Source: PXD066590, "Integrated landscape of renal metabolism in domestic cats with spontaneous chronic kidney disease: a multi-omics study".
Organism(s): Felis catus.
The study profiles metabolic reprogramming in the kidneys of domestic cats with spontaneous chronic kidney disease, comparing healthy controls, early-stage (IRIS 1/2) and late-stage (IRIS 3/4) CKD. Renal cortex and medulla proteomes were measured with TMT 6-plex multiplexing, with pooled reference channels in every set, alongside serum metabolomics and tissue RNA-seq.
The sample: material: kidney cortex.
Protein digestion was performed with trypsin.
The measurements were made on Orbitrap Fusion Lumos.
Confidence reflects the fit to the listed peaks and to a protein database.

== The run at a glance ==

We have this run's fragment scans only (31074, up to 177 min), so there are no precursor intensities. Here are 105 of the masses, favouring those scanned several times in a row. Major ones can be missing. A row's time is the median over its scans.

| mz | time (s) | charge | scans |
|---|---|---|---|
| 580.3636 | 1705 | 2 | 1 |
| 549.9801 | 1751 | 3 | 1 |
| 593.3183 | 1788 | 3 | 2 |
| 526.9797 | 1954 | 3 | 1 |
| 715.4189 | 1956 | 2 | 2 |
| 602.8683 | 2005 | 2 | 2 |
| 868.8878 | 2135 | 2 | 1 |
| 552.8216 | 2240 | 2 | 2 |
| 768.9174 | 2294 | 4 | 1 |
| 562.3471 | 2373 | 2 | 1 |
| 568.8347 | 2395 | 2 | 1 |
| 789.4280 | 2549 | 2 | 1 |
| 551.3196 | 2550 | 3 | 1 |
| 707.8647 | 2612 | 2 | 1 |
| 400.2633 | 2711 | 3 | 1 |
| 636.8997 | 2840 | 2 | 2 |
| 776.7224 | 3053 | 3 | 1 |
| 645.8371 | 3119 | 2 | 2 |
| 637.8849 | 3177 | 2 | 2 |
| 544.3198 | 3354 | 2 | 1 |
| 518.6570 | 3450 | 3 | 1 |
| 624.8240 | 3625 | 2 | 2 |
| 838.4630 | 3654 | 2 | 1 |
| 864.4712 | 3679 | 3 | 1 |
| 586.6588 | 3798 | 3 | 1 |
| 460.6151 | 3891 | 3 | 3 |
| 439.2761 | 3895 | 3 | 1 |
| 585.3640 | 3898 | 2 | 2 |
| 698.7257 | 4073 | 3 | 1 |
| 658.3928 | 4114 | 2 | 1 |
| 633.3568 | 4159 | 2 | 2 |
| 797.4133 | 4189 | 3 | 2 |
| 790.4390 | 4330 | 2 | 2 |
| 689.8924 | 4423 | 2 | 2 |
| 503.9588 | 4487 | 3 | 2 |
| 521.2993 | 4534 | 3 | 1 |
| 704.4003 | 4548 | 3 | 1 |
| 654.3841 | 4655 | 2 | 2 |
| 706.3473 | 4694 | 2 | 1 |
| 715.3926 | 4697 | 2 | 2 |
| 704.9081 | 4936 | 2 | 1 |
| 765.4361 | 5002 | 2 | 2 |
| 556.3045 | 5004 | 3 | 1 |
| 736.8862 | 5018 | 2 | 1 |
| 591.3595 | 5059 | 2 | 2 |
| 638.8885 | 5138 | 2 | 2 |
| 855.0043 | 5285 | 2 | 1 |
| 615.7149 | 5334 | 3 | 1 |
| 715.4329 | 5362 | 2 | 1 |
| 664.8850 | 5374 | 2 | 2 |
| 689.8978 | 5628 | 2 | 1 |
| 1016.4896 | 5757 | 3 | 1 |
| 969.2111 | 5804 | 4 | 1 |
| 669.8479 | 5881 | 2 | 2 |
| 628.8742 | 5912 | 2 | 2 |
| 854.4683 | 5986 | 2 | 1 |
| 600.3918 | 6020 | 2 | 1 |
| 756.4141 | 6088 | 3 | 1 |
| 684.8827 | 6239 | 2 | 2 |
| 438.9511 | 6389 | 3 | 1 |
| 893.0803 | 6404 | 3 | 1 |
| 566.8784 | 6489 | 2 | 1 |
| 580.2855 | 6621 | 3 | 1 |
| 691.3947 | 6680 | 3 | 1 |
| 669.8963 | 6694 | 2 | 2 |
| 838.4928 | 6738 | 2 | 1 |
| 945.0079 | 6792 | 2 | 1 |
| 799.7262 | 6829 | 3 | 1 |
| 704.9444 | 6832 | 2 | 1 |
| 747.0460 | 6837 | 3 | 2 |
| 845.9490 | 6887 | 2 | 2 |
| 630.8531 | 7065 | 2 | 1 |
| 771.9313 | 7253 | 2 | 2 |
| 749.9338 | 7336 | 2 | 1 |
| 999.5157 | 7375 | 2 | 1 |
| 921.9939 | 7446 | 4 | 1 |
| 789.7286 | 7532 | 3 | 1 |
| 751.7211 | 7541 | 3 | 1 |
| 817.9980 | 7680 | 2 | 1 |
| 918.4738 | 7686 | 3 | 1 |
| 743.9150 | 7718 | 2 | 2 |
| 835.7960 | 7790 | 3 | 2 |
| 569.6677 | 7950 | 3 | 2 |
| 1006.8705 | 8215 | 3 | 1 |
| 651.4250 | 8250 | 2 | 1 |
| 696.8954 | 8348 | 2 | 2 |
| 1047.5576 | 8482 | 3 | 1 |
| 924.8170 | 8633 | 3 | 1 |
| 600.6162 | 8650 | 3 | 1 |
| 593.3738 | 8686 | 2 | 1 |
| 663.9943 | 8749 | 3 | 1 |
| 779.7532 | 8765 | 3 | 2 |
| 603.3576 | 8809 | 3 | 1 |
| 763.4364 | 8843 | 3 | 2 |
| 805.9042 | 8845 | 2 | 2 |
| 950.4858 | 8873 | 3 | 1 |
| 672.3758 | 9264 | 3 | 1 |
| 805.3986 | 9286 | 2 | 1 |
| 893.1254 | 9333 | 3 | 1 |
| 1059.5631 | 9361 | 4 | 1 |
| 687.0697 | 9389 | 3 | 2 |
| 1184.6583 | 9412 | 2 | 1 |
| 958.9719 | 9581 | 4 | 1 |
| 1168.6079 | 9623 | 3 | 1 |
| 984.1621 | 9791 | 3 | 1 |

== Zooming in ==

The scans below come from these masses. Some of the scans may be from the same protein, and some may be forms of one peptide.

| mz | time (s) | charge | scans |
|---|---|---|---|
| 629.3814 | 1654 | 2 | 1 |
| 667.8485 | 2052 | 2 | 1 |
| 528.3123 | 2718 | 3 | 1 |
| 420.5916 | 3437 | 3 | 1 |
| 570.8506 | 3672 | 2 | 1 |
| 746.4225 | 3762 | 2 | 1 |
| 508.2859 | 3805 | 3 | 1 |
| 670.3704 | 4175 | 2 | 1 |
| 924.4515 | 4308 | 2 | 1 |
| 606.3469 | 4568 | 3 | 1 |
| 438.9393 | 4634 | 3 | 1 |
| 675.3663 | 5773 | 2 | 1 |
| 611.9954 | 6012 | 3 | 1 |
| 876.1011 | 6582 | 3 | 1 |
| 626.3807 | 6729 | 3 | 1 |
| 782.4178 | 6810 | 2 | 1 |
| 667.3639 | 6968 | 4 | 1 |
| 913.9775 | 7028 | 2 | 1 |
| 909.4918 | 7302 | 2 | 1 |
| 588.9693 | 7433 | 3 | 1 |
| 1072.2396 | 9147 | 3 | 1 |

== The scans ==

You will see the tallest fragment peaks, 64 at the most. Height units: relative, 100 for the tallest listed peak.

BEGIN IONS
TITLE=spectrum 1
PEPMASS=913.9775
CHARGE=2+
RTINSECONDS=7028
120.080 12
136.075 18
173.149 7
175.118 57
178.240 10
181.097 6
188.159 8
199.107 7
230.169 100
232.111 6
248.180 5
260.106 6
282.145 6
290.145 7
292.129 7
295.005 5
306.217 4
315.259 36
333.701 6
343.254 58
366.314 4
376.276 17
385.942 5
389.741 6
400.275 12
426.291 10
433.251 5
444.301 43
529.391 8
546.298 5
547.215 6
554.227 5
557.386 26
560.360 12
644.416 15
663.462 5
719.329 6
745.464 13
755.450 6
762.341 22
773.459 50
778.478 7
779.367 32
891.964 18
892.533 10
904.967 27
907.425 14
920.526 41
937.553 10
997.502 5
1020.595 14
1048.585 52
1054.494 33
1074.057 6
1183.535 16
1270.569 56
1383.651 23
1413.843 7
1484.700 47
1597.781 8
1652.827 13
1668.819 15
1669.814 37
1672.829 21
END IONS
Peak identities:
175.118  y1 +R
290.145  y2 +D
779.367  y6
907.425  y7 +Q
1054.494  y8 +F
1183.535  y9 +E
1270.569  y10 +S
1383.651  y11 +I
1484.700  y12 +T
343.254  b1 +[TMT6plex]-L
444.301  b2 +T
557.386  b3 +I
644.416  b4 +S
773.459  b5 +E
920.526  b6 +F
1048.585  b7 +Q
1652.827  b12
762.341  y6-NH3
426.291  b2-H2O
755.450  b5-H2O
315.259  a1
529.391  a3
745.464  a5
892.533  a6
1020.595  a7
904.967  p-H2O(2+)
181.097  internal PT-H2O
199.107  internal PT
292.129  internal YQ
120.080  imm(F)
136.075  imm(Y)
230.169  whole tag
Candidate: [TMT6plex]-LTISEFQPTYQDR
Chance of being right: 0.99

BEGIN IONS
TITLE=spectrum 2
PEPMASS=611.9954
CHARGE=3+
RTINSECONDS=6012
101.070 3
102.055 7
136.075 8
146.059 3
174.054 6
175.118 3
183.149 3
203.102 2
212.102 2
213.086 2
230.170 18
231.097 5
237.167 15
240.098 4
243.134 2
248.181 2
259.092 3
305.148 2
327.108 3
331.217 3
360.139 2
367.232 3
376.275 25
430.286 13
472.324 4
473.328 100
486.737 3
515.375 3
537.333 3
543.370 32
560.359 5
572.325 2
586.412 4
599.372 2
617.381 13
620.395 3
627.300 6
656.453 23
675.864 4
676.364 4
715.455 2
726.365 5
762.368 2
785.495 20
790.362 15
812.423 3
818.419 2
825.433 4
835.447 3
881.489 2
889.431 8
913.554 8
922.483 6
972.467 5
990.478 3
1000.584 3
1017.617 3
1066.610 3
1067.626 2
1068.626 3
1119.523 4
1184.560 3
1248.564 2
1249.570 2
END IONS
Peak identities:
376.275  y1 +K[TMT6plex]
473.328  y2 +P
237.167  y2(2+)
586.412  y3 +L
715.455  y4 +E
627.300  b3 +[TMT6plex]-M[Oxidation]YS
790.362  b4 +Y
889.431  b5 +V
990.478  b6 +T
1119.523  b7 +E
1248.564  b8 +E
726.365  b4-CH4SO
825.433  b5-CH4SO
972.467  b6-H2O
1184.560  b8-CH4SO
762.368  a4
203.102  internal TE-CO
213.086  internal TE-H2O
231.097  internal TE
243.134  internal EL
259.092  internal EE
360.139  internal TEE
102.055  imm(E)
136.075  imm(Y)
230.170  whole tag
1249.570  b8 13C
Candidate: [TMT6plex]-M[Oxidation]YSYVTEELPK[TMT6plex]
Chance of being right: 0.99

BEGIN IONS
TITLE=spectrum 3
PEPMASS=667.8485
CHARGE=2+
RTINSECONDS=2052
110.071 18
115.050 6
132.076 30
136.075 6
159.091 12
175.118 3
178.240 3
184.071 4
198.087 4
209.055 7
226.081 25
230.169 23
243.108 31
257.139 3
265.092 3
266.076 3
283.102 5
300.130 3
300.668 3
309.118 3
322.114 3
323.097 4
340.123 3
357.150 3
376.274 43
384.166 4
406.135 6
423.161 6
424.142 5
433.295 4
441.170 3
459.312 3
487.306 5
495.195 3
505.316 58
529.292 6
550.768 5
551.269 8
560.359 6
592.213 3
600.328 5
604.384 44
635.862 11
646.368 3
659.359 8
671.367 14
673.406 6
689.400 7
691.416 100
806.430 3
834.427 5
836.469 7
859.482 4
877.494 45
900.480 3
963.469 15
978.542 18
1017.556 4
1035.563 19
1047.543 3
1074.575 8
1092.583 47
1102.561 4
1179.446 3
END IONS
Peak identities:
376.274  y1 +K[TMT6plex]
505.316  y2 +E
604.384  y3 +V
691.416  y4 +S
877.494  y5 +W
978.542  y6 +T
1035.563  y7 +G
1092.583  y8 +G
243.108  b2 +NQ
300.130  b3 +G
357.150  b4 +G
487.306  y2-H2O
673.406  y4-H2O
859.482  y5-H2O
1017.556  y7-H2O
1074.575  y8-H2O
226.081  b2-NH3
283.102  b3-NH3
340.123  b4-NH3
441.170  b5-NH3
115.050  internal GG
159.091  imm(W)
230.169  whole tag
Candidate: NQGGTWSVEK[TMT6plex]
Chance of being right: 0.99

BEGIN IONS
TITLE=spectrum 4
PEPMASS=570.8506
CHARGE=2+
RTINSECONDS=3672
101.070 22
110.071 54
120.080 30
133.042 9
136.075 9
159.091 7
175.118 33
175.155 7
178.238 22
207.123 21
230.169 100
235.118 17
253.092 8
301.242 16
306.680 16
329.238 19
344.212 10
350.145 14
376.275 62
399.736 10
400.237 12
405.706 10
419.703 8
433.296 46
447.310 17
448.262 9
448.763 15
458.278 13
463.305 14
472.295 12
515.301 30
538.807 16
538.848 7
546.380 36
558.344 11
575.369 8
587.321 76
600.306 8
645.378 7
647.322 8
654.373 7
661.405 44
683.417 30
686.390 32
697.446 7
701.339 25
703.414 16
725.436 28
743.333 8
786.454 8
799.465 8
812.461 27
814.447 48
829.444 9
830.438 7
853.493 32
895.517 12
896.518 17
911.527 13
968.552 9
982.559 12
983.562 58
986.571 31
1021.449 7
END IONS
Peak identities:
175.118  y1 +R
683.417  y6
812.461  y7 +E
329.238  b1 +[TMT6plex]-V
458.278  b2 +E
515.301  b3 +G
725.436  b5 +PL
853.493  b6 +Q
301.242  a1
697.446  a5
101.070  imm(Q)
230.169  whole tag
Candidate: [TMT6plex]-VEGPLQIR
Chance of being right: 0.99

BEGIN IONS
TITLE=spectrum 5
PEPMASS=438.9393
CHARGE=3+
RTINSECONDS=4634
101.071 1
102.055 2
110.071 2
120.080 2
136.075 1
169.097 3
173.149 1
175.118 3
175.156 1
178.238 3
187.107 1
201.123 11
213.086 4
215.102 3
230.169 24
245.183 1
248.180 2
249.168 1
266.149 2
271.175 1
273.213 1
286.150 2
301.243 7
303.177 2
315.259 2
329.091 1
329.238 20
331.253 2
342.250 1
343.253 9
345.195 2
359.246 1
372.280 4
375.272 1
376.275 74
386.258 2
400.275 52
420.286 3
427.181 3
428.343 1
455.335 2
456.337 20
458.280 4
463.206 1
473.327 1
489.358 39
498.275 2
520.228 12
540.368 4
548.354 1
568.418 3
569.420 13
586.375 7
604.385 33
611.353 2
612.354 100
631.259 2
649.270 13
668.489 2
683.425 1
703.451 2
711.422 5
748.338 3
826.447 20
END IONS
Peak identities:
376.275  y1 +K[TMT6plex]
489.358  y2 +L
245.183  y2(2+)
604.385  y3 +D
703.451  y4 +V
329.238  b1 +[TMT6plex]-V
400.275  b2 +A
612.354  b4 +PD
711.422  b5 +V
826.447  b6 +D
359.246  y1-NH3
586.375  y3-H2O
301.243  a1
372.280  a2
683.425  a5
169.097  internal AP
187.107  internal DV-CO
213.086  internal PD
215.102  internal DV
427.181  internal PDVD
230.169  whole tag
Candidate: [TMT6plex]-VAPDVDLK[TMT6plex]
Chance of being right: 0.99

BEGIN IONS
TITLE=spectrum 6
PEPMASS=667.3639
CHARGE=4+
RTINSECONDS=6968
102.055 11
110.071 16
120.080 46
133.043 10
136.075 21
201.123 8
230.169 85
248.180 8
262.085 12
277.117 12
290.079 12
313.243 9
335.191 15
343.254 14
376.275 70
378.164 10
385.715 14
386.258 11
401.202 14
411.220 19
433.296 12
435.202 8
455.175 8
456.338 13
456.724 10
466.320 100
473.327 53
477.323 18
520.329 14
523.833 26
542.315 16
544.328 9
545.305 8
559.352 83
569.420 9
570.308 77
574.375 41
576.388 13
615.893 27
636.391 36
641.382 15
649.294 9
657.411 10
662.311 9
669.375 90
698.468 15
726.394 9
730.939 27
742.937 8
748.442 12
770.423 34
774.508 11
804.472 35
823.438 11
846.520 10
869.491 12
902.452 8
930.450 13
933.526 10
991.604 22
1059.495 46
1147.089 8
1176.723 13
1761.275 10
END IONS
Peak identities:
376.275  y1 +K[TMT6plex]
477.323  y2 +T
574.375  y3 +P
466.320  y4(2+) +K[TMT6plex]
523.833  y5(2+) +D
559.352  y6(2+) +A
615.893  y7(2+) +L
730.939  y9(2+) +ET
804.472  y10(2+) +F
570.308  b4
669.375  b5 +V
770.423  b6 +T
930.450  b7 +C[Carbamidomethyl]
1059.495  b8 +E
657.411  y8-H2O(2+)
542.315  a4
641.382  a5
201.123  internal VT
262.085  internal TC[Carbamidomethyl]
277.117  internal EF
290.079  internal C[Carbamidomethyl]E
378.164  internal FET
401.202  internal TLAD
544.328  internal ADK[TMT6plex]
102.055  imm(E)
120.080  imm(F)
133.043  imm(C(cam))
230.169  whole tag
Candidate: [TMT6plex]-DGPAVTC[Carbamidomethyl]EFETLADK[TMT6plex]PTK[TMT6plex]
Chance of being right: 0.99

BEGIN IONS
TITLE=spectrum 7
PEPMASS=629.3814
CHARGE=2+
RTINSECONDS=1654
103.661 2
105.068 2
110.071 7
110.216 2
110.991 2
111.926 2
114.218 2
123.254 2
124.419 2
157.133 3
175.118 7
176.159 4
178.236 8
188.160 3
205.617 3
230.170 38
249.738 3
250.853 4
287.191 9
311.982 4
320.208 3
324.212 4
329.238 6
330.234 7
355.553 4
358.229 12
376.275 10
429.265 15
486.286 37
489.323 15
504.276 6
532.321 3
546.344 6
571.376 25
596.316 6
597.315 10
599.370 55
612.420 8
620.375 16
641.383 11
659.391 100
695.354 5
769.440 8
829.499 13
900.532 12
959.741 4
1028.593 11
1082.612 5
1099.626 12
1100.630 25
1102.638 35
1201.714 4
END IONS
Peak identities:
376.275  y1 +K[TMT6plex]
659.391  y4 +PEG
829.499  y6 +GI
900.532  y7 +A
358.229  b1 +[TMT6plex]-Q
429.265  b2 +A
486.286  b3 +G
599.370  b4 +I
641.383  y4-H2O
330.234  a1
571.376  a4
620.375  p-H2O(2+)
230.170  whole tag
Candidate: [TMT6plex]-QAGIPEGK[TMT6plex]
Chance of being right: 0.90

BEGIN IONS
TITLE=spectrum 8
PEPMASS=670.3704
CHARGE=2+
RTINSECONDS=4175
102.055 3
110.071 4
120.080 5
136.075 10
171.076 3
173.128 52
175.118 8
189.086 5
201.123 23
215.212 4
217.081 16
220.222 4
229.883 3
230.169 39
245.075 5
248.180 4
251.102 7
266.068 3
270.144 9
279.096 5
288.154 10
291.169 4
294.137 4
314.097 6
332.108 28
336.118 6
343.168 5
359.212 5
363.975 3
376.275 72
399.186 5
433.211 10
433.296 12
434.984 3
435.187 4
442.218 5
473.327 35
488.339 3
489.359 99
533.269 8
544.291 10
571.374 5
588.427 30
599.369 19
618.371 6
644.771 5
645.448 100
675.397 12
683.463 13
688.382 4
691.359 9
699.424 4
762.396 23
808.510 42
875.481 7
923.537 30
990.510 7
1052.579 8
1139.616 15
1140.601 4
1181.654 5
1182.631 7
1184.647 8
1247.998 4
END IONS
Peak identities: no ion series assigned
Candidate: none found

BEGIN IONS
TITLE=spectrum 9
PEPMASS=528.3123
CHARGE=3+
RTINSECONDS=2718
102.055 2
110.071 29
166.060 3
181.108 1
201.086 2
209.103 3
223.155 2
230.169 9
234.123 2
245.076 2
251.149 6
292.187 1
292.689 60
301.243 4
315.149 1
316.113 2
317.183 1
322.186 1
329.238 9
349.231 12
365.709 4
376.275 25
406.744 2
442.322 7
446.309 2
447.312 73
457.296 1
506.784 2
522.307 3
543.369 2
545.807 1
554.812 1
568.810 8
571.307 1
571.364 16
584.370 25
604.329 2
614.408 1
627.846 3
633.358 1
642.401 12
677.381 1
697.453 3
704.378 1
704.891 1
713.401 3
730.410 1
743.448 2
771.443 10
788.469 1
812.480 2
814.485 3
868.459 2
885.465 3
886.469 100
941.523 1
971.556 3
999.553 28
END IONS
Peak identities:
376.275  y1 +K[TMT6plex]
447.312  y2 +A
584.370  y3 +H
292.689  y3(2+)
697.453  y4 +I
349.231  y4(2+)
812.480  y5 +D
406.744  y5(2+)
941.523  y6 +E
506.784  y7(2+) +A
571.307  y8(2+) +E
627.846  y9(2+) +I
329.238  b1 +[TMT6plex]-V
442.322  b2 +I
571.364  b3 +E
642.401  b4 +A
771.443  b5 +E
886.469  b6 +D
999.553  b7 +I
568.810  b8(2+) +H
604.329  b9(2+) +A
868.459  b6-H2O
301.243  a1
543.369  a3
614.408  a4
743.448  a5
971.556  a7
522.307  p-H2O(3+)
181.108  internal HA-CO
201.086  internal EA
209.103  internal HA
223.155  internal IH-CO
245.076  internal ED
251.149  internal IH
316.113  internal AED
322.186  internal IHA
102.055  imm(E)
110.071  imm(H)
230.169  whole tag
Candidate: [TMT6plex]-VIEAEDIHAK[TMT6plex]
Chance of being right: 0.99

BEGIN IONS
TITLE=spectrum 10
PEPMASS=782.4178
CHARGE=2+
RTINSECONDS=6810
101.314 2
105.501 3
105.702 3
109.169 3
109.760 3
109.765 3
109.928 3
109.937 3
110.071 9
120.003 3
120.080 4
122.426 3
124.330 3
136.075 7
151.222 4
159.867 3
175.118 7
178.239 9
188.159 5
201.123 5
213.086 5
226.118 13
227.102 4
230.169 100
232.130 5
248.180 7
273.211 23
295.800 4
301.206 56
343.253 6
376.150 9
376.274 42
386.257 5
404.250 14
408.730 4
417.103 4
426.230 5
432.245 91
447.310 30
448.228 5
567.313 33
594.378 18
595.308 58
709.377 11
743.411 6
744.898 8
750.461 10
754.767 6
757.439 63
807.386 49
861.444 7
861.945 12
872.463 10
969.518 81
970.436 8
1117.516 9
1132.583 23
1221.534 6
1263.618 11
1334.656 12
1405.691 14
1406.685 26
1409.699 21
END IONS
Peak identities:
376.274  y1 +K[TMT6plex]
447.310  y2 +A
594.378  y3 +F
757.439  y4 +Y
872.463  y5 +D
969.518  y6 +P
1132.583  y7 +Y
1263.618  y8 +M
301.206  b1 +[TMT6plex]-A
432.245  b2 +M
595.308  b3 +Y
807.386  b5 +PD
1117.516  b7 +YF
273.211  a1
404.250  a2
567.313  a3
213.086  internal PD
376.150  internal YPD
120.080  imm(F)
136.075  imm(Y)
230.169  whole tag
Candidate: [TMT6plex]-AMYPDYFAK[TMT6plex]
Chance of being right: 0.99

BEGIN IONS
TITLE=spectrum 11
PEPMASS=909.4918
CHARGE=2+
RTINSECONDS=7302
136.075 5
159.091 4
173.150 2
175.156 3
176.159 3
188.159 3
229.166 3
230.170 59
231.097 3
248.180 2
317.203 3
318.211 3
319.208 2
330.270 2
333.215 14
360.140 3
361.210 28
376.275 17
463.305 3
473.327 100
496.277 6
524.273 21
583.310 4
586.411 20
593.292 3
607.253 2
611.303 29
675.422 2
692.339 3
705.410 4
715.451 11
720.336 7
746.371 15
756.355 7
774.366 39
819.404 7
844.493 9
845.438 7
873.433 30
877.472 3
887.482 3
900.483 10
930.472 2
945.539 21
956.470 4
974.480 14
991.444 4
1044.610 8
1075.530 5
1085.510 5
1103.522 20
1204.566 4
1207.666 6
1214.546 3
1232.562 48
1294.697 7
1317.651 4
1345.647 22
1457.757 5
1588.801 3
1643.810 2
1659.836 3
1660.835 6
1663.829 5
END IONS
Relative to scan 2, the neutral mass is about 16.00 Da lighter. The peaks in common include scan 2's y1, y2, y3 and y4. Moved by the same mass: that scan's b3 to 611.303, b4 to 774.366, b5 to 873.433, b6 to 974.480, b7 to 1103.522.
Peak identities:
376.275  y1 +K[TMT6plex]
473.327  y2 +P
586.411  y3 +L
715.451  y4 +E
844.493  y5 +E
945.539  y6 +T
1044.610  y7 +V
1207.666  y8 +Y
1294.697  y9 +S
1457.757  y10 +Y
361.210  b1 +[TMT6plex]-M
524.273  b2 +Y
611.303  b3 +S
774.366  b4 +Y
873.433  b5 +V
974.480  b6 +T
1103.522  b7 +E
1232.562  b8 +E
1345.647  b9 +L
593.292  b3-H2O
756.355  b4-H2O
956.470  b6-H2O
1085.510  b7-H2O
1214.546  b8-H2O
333.215  a1
496.277  a2
583.310  a3
746.371  a4
845.438  a5
1075.530  a7
1204.566  a8
1317.651  a9
900.483  p-H2O(2+)
231.097  internal TE
360.140  internal TEE
136.075  imm(Y)
230.170  whole tag
Candidate: [TMT6plex]-MYSYVTEELPK[TMT6plex]
Chance of being right: 0.99

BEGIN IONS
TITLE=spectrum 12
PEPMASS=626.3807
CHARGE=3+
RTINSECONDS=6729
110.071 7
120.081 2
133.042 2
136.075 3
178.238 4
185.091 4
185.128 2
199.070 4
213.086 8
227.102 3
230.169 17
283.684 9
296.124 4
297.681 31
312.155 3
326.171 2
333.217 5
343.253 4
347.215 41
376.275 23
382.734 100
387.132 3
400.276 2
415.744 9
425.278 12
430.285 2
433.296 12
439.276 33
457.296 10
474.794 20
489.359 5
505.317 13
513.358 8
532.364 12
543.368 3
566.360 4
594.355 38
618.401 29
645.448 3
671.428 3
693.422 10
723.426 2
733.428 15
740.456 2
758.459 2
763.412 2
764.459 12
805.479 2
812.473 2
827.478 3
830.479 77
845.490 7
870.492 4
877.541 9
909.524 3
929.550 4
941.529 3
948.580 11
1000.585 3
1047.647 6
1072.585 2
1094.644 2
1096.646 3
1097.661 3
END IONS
Peak identities:
376.275  y1 +K[TMT6plex]
505.317  y2 +E
618.401  y3 +L
733.428  y4 +D
830.479  y5 +P
415.744  y5(2+)
929.550  y6 +V
1000.585  y7 +A
343.253  b1 +[TMT6plex]-L
457.296  b2 +N
594.355  b3 +H
297.681  b3(2+)
693.422  b4 +V
347.215  b4(2+)
764.459  b5 +A
382.734  b5(2+)
877.541  b6 +I
439.276  b6(2+)
948.580  b7 +A
474.794  b7(2+)
1047.647  b8 +V
812.473  y5-H2O
1096.646  y8-NH3
566.360  a3
185.091  internal PD-CO
185.128  internal AI
213.086  internal PD
312.155  internal VPD
326.171  internal PDL
110.071  imm(H)
230.169  whole tag
Candidate: [TMT6plex]-LNHVAIAVPDLEK[TMT6plex]
Chance of being right: 0.99
Looks chimeric with: [TMT6plex]-LSIQSSPEC[Carbamidomethyl]IVGK[TMT6plex], charge 3, m/z 626.03; its peaks: b2 430.285, y2 433.296, y3 532.364, b3 543.368, y4 645.448, b4 671.428, b5 758.459, y5 805.479, b6 845.490

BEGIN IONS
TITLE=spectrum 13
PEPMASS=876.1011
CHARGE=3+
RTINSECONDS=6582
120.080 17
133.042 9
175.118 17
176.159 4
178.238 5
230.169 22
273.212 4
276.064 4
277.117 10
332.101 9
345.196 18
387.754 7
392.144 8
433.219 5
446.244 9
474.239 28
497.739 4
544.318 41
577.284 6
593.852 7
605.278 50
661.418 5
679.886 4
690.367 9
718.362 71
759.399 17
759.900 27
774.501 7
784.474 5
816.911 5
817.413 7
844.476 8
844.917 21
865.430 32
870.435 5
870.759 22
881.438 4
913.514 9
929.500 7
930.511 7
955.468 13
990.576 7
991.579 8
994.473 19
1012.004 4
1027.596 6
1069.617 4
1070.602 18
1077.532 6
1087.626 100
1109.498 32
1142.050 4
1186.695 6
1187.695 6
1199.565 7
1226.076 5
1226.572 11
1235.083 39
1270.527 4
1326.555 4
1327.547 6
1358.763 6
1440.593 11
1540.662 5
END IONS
Peak identities:
175.118  y1 +R
661.418  y3 +K[TMT6plex]E
774.501  y4 +I
387.754  y4(2+)
990.576  y6 +SE
1087.626  y7 +P
544.318  y7(2+)
1186.695  y8 +V
593.852  y8(2+)
759.399  y11(2+) +C[Carbamidomethyl]GN
816.911  y12(2+) +D
881.438  y13(2+) +E
345.196  b1 +[TMT6plex]-D
474.239  b2 +E
605.278  b3 +M
718.362  b4 +I
865.430  b5 +F
994.473  b6 +E
1109.498  b7 +D
1326.555  b9 +C[Carbamidomethyl]G
1440.593  b10 +N
1069.617  y7-H2O
1070.602  y7-NH3
446.244  a2
577.284  a3
690.367  a4
276.064  internal DC[Carbamidomethyl]
277.117  internal FE
332.101  internal C[Carbamidomethyl]GN
392.144  internal FED
784.474  internal PSEIK[TMT6plex]
913.514  internal PSEIK[TMT6plex]E
120.080  imm(F)
133.042  imm(C(cam))
230.169  whole tag
759.900  y11(2+) 13C
817.413  y12(2+) 13C
991.579  y6 13C
1187.695  y8 13C
1327.547  b9 13C
Candidate: [TMT6plex]-DEMIFEDC[Carbamidomethyl]GNVPSEIK[TMT6plex]ER
Chance of being right: 0.99

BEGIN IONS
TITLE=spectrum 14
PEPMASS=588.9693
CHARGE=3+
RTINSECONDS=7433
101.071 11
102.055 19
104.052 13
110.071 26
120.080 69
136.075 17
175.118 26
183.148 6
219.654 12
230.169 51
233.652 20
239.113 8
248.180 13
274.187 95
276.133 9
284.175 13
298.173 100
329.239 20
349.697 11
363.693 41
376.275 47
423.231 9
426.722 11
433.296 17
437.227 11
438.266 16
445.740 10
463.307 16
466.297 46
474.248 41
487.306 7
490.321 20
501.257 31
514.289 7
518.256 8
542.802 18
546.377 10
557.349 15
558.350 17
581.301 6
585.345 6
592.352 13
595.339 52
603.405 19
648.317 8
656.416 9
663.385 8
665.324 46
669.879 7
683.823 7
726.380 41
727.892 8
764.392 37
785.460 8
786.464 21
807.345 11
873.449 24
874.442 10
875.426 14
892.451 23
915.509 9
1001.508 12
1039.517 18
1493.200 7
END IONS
Peak identities:
175.118  y1 +R
274.187  y2 +V
518.256  y4 +ED
665.324  y5 +F
764.392  y6 +V
892.451  y7 +Q
1039.517  y8 +F
329.239  b1 +[TMT6plex]-V
466.297  b2 +H
233.652  b2(2+)
595.339  b3 +E
298.173  b3(2+)
726.380  b4 +M
363.693  b4(2+)
873.449  b5 +F
437.227  b5(2+)
1001.508  b6 +Q
501.257  b6(2+)
874.442  y7-H2O
875.426  y7-NH3
276.133  internal FQ
101.071  imm(Q)
102.055  imm(E)
104.052  imm(M)
110.071  imm(H)
120.080  imm(F)
230.169  whole tag
Candidate: [TMT6plex]-VHEMFQVFEDVR
Chance of being right: 0.99

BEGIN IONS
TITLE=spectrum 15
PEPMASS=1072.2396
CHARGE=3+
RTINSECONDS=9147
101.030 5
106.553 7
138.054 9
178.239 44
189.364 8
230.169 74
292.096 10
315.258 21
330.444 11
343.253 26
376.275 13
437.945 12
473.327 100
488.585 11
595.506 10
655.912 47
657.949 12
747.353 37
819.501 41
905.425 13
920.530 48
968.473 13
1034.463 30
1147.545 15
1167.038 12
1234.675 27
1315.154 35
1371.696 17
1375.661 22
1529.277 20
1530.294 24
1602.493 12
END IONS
Peak identities:
376.275  y1 +K[TMT6plex]
473.327  y2 +P
655.912  y9(2+)
819.501  y12(2+) +VLD
920.530  y14(2+) +SD
1234.675  y20(2+)
343.253  b1 +[TMT6plex]-I
747.353  b4 +C[Carbamidomethyl]ED
905.425  b6 +SA
1034.463  b7 +E
1147.545  b8 +I
1375.661  b10 +LD
1315.154  b21(2+)
1371.696  b22(2+) +I
315.258  a1
230.169  whole tag
Candidate: [TMT6plex]-IC[Carbamidomethyl]EDSAEILDSDVLDRPLNIMIPK[TMT6plex]
Chance of being right: 0.90

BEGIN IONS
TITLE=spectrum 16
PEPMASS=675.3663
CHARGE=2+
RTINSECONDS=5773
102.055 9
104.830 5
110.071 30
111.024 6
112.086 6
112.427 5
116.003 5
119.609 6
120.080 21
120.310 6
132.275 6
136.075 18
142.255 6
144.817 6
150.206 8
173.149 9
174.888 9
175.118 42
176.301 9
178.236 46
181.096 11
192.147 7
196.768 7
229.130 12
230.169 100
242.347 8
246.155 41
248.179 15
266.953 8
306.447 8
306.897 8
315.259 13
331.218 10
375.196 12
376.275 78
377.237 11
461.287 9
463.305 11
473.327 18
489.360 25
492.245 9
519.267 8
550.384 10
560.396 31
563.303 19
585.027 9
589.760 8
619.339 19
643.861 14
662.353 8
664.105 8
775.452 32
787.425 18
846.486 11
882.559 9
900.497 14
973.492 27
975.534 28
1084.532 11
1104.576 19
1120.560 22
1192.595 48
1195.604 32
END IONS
Peak identities:
175.118  y1 +R
246.155  y2 +A
375.196  y3 +E
787.425  y7
973.492  y9 +GE
377.237  b1 +[TMT6plex]-F
563.303  b3 +GE
775.452  b5 +LV
846.486  b6 +A
975.534  b7 +E
1104.576  b8 +E
229.130  y2-NH3
102.055  imm(E)
112.086  imm(R-NH3)
120.080  imm(F)
230.169  whole tag
Candidate: [TMT6plex]-FGELVAEEAR
Chance of being right: 0.99

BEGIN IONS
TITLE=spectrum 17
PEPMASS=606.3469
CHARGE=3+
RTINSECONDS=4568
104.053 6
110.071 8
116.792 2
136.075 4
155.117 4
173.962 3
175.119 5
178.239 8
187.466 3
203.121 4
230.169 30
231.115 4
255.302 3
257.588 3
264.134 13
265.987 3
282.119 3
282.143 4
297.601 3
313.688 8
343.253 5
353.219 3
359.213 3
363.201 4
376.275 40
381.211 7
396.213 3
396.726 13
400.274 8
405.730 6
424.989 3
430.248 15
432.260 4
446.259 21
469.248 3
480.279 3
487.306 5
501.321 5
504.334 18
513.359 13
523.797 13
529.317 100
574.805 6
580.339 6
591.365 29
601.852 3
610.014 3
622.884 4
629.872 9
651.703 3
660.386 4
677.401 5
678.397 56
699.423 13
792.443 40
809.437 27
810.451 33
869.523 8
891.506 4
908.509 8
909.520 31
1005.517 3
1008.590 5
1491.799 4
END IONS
Peak identities:
376.275  y1 +K[TMT6plex]
504.334  y2 +Q
591.365  y3 +S
678.397  y4 +S
809.437  y5 +M
908.509  y6 +V
359.213  b1 +[TMT6plex]-E
430.248  b2 +A
529.317  b3 +V
810.451  b6 +PPS
909.520  b7 +V
1008.590  b8 +V
487.306  y2-NH3
660.386  y4-H2O
396.213  y5-H2O(2+)
792.443  b6-H2O
891.506  b7-H2O
501.321  a3
203.121  internal VM-CO
231.115  internal VM
264.134  internal PPS-H2O
282.143  internal PPS
381.211  internal VPPS
480.279  internal PPSVV
104.053  imm(M)
230.169  whole tag
Candidate: [TMT6plex]-EAVPPSVVMSSQK[TMT6plex]
Chance of being right: 0.99

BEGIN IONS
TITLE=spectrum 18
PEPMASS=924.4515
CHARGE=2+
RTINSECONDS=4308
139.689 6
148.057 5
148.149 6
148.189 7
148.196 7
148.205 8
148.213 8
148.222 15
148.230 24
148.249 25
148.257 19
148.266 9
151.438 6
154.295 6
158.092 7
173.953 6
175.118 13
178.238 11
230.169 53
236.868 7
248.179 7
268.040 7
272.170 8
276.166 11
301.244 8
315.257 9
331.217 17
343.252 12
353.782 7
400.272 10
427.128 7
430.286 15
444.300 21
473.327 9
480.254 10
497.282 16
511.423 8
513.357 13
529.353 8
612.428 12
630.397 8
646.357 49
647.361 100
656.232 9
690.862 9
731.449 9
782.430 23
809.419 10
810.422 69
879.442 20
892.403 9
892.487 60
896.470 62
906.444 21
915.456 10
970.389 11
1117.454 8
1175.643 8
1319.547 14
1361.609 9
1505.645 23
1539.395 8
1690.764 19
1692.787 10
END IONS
Peak identities:
175.118  y1 +R
276.166  y2 +T
970.389  y9
1117.454  y10 +F
1319.547  y12 +TT
1505.645  y14 +SV
343.252  b1 +[TMT6plex]-L
430.286  b2 +S
529.353  b3 +V
630.397  b4 +T
731.449  b5 +T
158.092  y1-NH3
315.257  a1
915.456  p-H2O(2+)
230.169  whole tag
Candidate: [TMT6plex]-LSVTTFSSSGSC[Carbamidomethyl]ETR
Chance of being right: 0.99

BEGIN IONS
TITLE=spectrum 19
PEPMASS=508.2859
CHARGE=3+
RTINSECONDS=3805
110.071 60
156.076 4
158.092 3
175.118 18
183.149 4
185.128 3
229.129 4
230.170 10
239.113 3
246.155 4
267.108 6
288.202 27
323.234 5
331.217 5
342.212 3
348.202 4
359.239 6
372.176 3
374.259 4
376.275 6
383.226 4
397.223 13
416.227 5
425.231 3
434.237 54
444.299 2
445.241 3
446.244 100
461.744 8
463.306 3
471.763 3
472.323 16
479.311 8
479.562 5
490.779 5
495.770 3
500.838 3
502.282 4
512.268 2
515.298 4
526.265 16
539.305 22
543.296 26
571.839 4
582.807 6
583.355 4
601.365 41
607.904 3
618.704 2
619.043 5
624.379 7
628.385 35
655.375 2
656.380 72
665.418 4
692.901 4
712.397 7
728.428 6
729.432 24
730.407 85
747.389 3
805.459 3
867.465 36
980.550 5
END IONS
Peak identities:
175.118  y1 +R
246.155  y2 +A
359.239  y3 +L
472.323  y4 +L
601.365  y5 +E
730.407  y6 +E
867.465  y7 +H
434.237  y7(2+)
980.550  y8 +L
490.779  y8(2+)
539.305  y9(2+) +P
331.217  b1 +[TMT6plex]-T
446.244  b2 +D
543.296  b3 +P
656.380  b4 +L
397.223  b5(2+) +H
461.744  b6(2+) +E
526.265  b7(2+) +E
582.807  b8(2+) +L
158.092  y1-NH3
229.129  y2-NH3
342.212  y3-NH3
583.355  y5-H2O
712.397  y6-H2O
425.231  y7-H2O(2+)
515.298  a3
628.385  a4
502.282  p-H2O(3+)
185.128  internal LA
239.113  internal HE-CO
267.108  internal HE
348.202  internal PLH
372.176  internal EEL
110.071  imm(H)
230.170  whole tag
Candidate: [TMT6plex]-TDPLHEELLAR
Chance of being right: 0.99

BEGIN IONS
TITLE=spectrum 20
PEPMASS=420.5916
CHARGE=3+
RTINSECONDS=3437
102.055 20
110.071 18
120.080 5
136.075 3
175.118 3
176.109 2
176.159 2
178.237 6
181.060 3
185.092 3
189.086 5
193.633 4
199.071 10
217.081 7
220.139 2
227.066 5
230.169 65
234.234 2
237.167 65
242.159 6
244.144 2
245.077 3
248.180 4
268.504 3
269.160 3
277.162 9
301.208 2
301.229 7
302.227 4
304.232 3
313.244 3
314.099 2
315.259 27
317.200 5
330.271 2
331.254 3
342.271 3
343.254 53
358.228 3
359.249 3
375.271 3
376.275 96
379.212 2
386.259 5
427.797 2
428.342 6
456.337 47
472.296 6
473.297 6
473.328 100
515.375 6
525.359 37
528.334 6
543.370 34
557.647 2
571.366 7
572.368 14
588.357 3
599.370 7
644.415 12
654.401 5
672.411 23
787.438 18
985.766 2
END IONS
Peak identities:
376.275  y1 +K[TMT6plex]
473.328  y2 +P
237.167  y2(2+)
588.357  y3 +D
343.254  b1 +[TMT6plex]-I
456.337  b2 +L
543.370  b3 +S
672.411  b4 +E
787.438  b5 +D
359.249  y1-NH3
525.359  b3-H2O
654.401  b4-H2O
315.259  a1
428.342  a2
515.375  a3
644.415  a4
189.086  internal SE-CO
199.071  internal SE-H2O
217.081  internal SE
227.066  internal ED-H2O
245.077  internal ED
102.055  imm(E)
230.169  whole tag
Candidate: [TMT6plex]-ILSEDPK[TMT6plex]
Chance of being right: 0.95

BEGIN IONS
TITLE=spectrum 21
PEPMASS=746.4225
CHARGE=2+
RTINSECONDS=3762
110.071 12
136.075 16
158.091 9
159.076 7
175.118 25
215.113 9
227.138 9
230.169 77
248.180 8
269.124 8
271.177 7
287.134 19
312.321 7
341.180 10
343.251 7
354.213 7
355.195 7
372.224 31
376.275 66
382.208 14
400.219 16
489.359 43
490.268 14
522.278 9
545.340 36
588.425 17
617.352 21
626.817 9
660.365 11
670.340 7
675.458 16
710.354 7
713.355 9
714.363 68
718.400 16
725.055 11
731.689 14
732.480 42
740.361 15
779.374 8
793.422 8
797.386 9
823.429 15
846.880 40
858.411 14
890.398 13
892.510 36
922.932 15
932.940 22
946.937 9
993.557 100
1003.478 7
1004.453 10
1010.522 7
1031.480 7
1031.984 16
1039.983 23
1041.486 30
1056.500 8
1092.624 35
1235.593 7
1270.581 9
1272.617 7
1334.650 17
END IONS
Peak identities:
376.275  y1 +K[TMT6plex]
489.359  y2 +L
588.425  y3 +V
675.458  y4 +S
732.480  y5 +G
892.510  y6 +C[Carbamidomethyl]
993.557  y7 +T
1092.624  y8 +V
159.076  b2 +TG
287.134  b4 +AG
400.219  b5 +L
1003.478  b11
269.124  b4-H2O
382.208  b5-H2O
372.224  a5
230.169  whole tag
Candidate: TGAGLVTC[Carbamidomethyl]GSVLK[TMT6plex]
Chance of being right: 0.99

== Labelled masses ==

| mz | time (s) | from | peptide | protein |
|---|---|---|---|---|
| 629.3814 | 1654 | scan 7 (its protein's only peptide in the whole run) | [TMT6plex]-QAGIPEGK[TMT6plex] | SLC2A11 (rests on one peptide) |
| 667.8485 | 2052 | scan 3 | NQGGTWSVEK[TMT6plex] | SELENBP1 |
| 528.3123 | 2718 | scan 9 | [TMT6plex]-VIEAEDIHAK[TMT6plex] | SELENBP1 |
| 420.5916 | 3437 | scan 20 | [TMT6plex]-ILSEDPK[TMT6plex] | MCEE |
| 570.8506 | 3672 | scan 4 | [TMT6plex]-VEGPLQIR | ABCD1 |
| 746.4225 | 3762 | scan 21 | TGAGLVTC[Carbamidomethyl]GSVLK[TMT6plex] | SDF2L1 |
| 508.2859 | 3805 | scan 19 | [TMT6plex]-TDPLHEELLAR | SARDH |
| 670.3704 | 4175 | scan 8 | unknown | - |
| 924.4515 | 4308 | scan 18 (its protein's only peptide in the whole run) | [TMT6plex]-LSVTTFSSSGSC[Carbamidomethyl]ETR | PTPRO (rests on one peptide) |
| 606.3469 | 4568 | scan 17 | [TMT6plex]-EAVPPSVVMSSQK[TMT6plex] | NADH dehydrogenase [ubiquinone] 1 alpha subcomplex subunit 7 (A0ABI8ASG2) |
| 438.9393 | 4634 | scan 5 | [TMT6plex]-VAPDVDLK[TMT6plex] | GFUS |
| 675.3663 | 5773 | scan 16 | [TMT6plex]-FGELVAEEAR | ABCD1 |
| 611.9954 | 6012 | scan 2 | [TMT6plex]-M[Oxidation]YSYVTEELPK[TMT6plex] | ESD |
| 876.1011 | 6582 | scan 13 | [TMT6plex]-DEMIFEDC[Carbamidomethyl]GNVPSEIK[TMT6plex]ER | ATP1B1 |
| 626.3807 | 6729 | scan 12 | [TMT6plex]-LNHVAIAVPDLEK[TMT6plex] | MCEE |
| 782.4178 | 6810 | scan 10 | [TMT6plex]-AMYPDYFAK[TMT6plex] | NDUFB9 |
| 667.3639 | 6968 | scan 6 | [TMT6plex]-DGPAVTC[Carbamidomethyl]EFETLADK[TMT6plex]PTK[TMT6plex] | PTPRC |
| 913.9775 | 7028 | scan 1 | [TMT6plex]-LTISEFQPTYQDR | ATP1B1 |
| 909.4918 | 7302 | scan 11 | [TMT6plex]-MYSYVTEELPK[TMT6plex] | ESD |
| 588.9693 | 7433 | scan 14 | [TMT6plex]-VHEMFQVFEDVR | ABCD1 |
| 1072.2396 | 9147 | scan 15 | [TMT6plex]-IC[Carbamidomethyl]EDSAEILDSDVLDRPLNIMIPK[TMT6plex] | TNPO1 |

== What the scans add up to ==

- Scans 1 and 13: 2 peptides of Sodium/potassium-transporting ATPase subunit beta (ATP1B1, A0ABI7W9M3). These scans cover residues 59-71 and 119-136 of its 303 residues.
- Scans 3 and 9: 2 peptides of Methanethiol oxidase (SELENBP1, A0ABI7Z859). These scans cover residues 130-139 and 289-298 of its 481 residues.
- Scans 4, 14 and 16: 3 peptides of ATP binding cassette subfamily D member 1 (ABCD1, A0ABI7VXG5). These scans cover residues 265-274, 419-430 and 457-464 of its 733 residues.
- Scans 12 and 20: 2 peptides of VOC domain-containing protein (MCEE, A0ABI7X4Y2). These scans cover residues 53-65 and 149-155 of its 181 residues.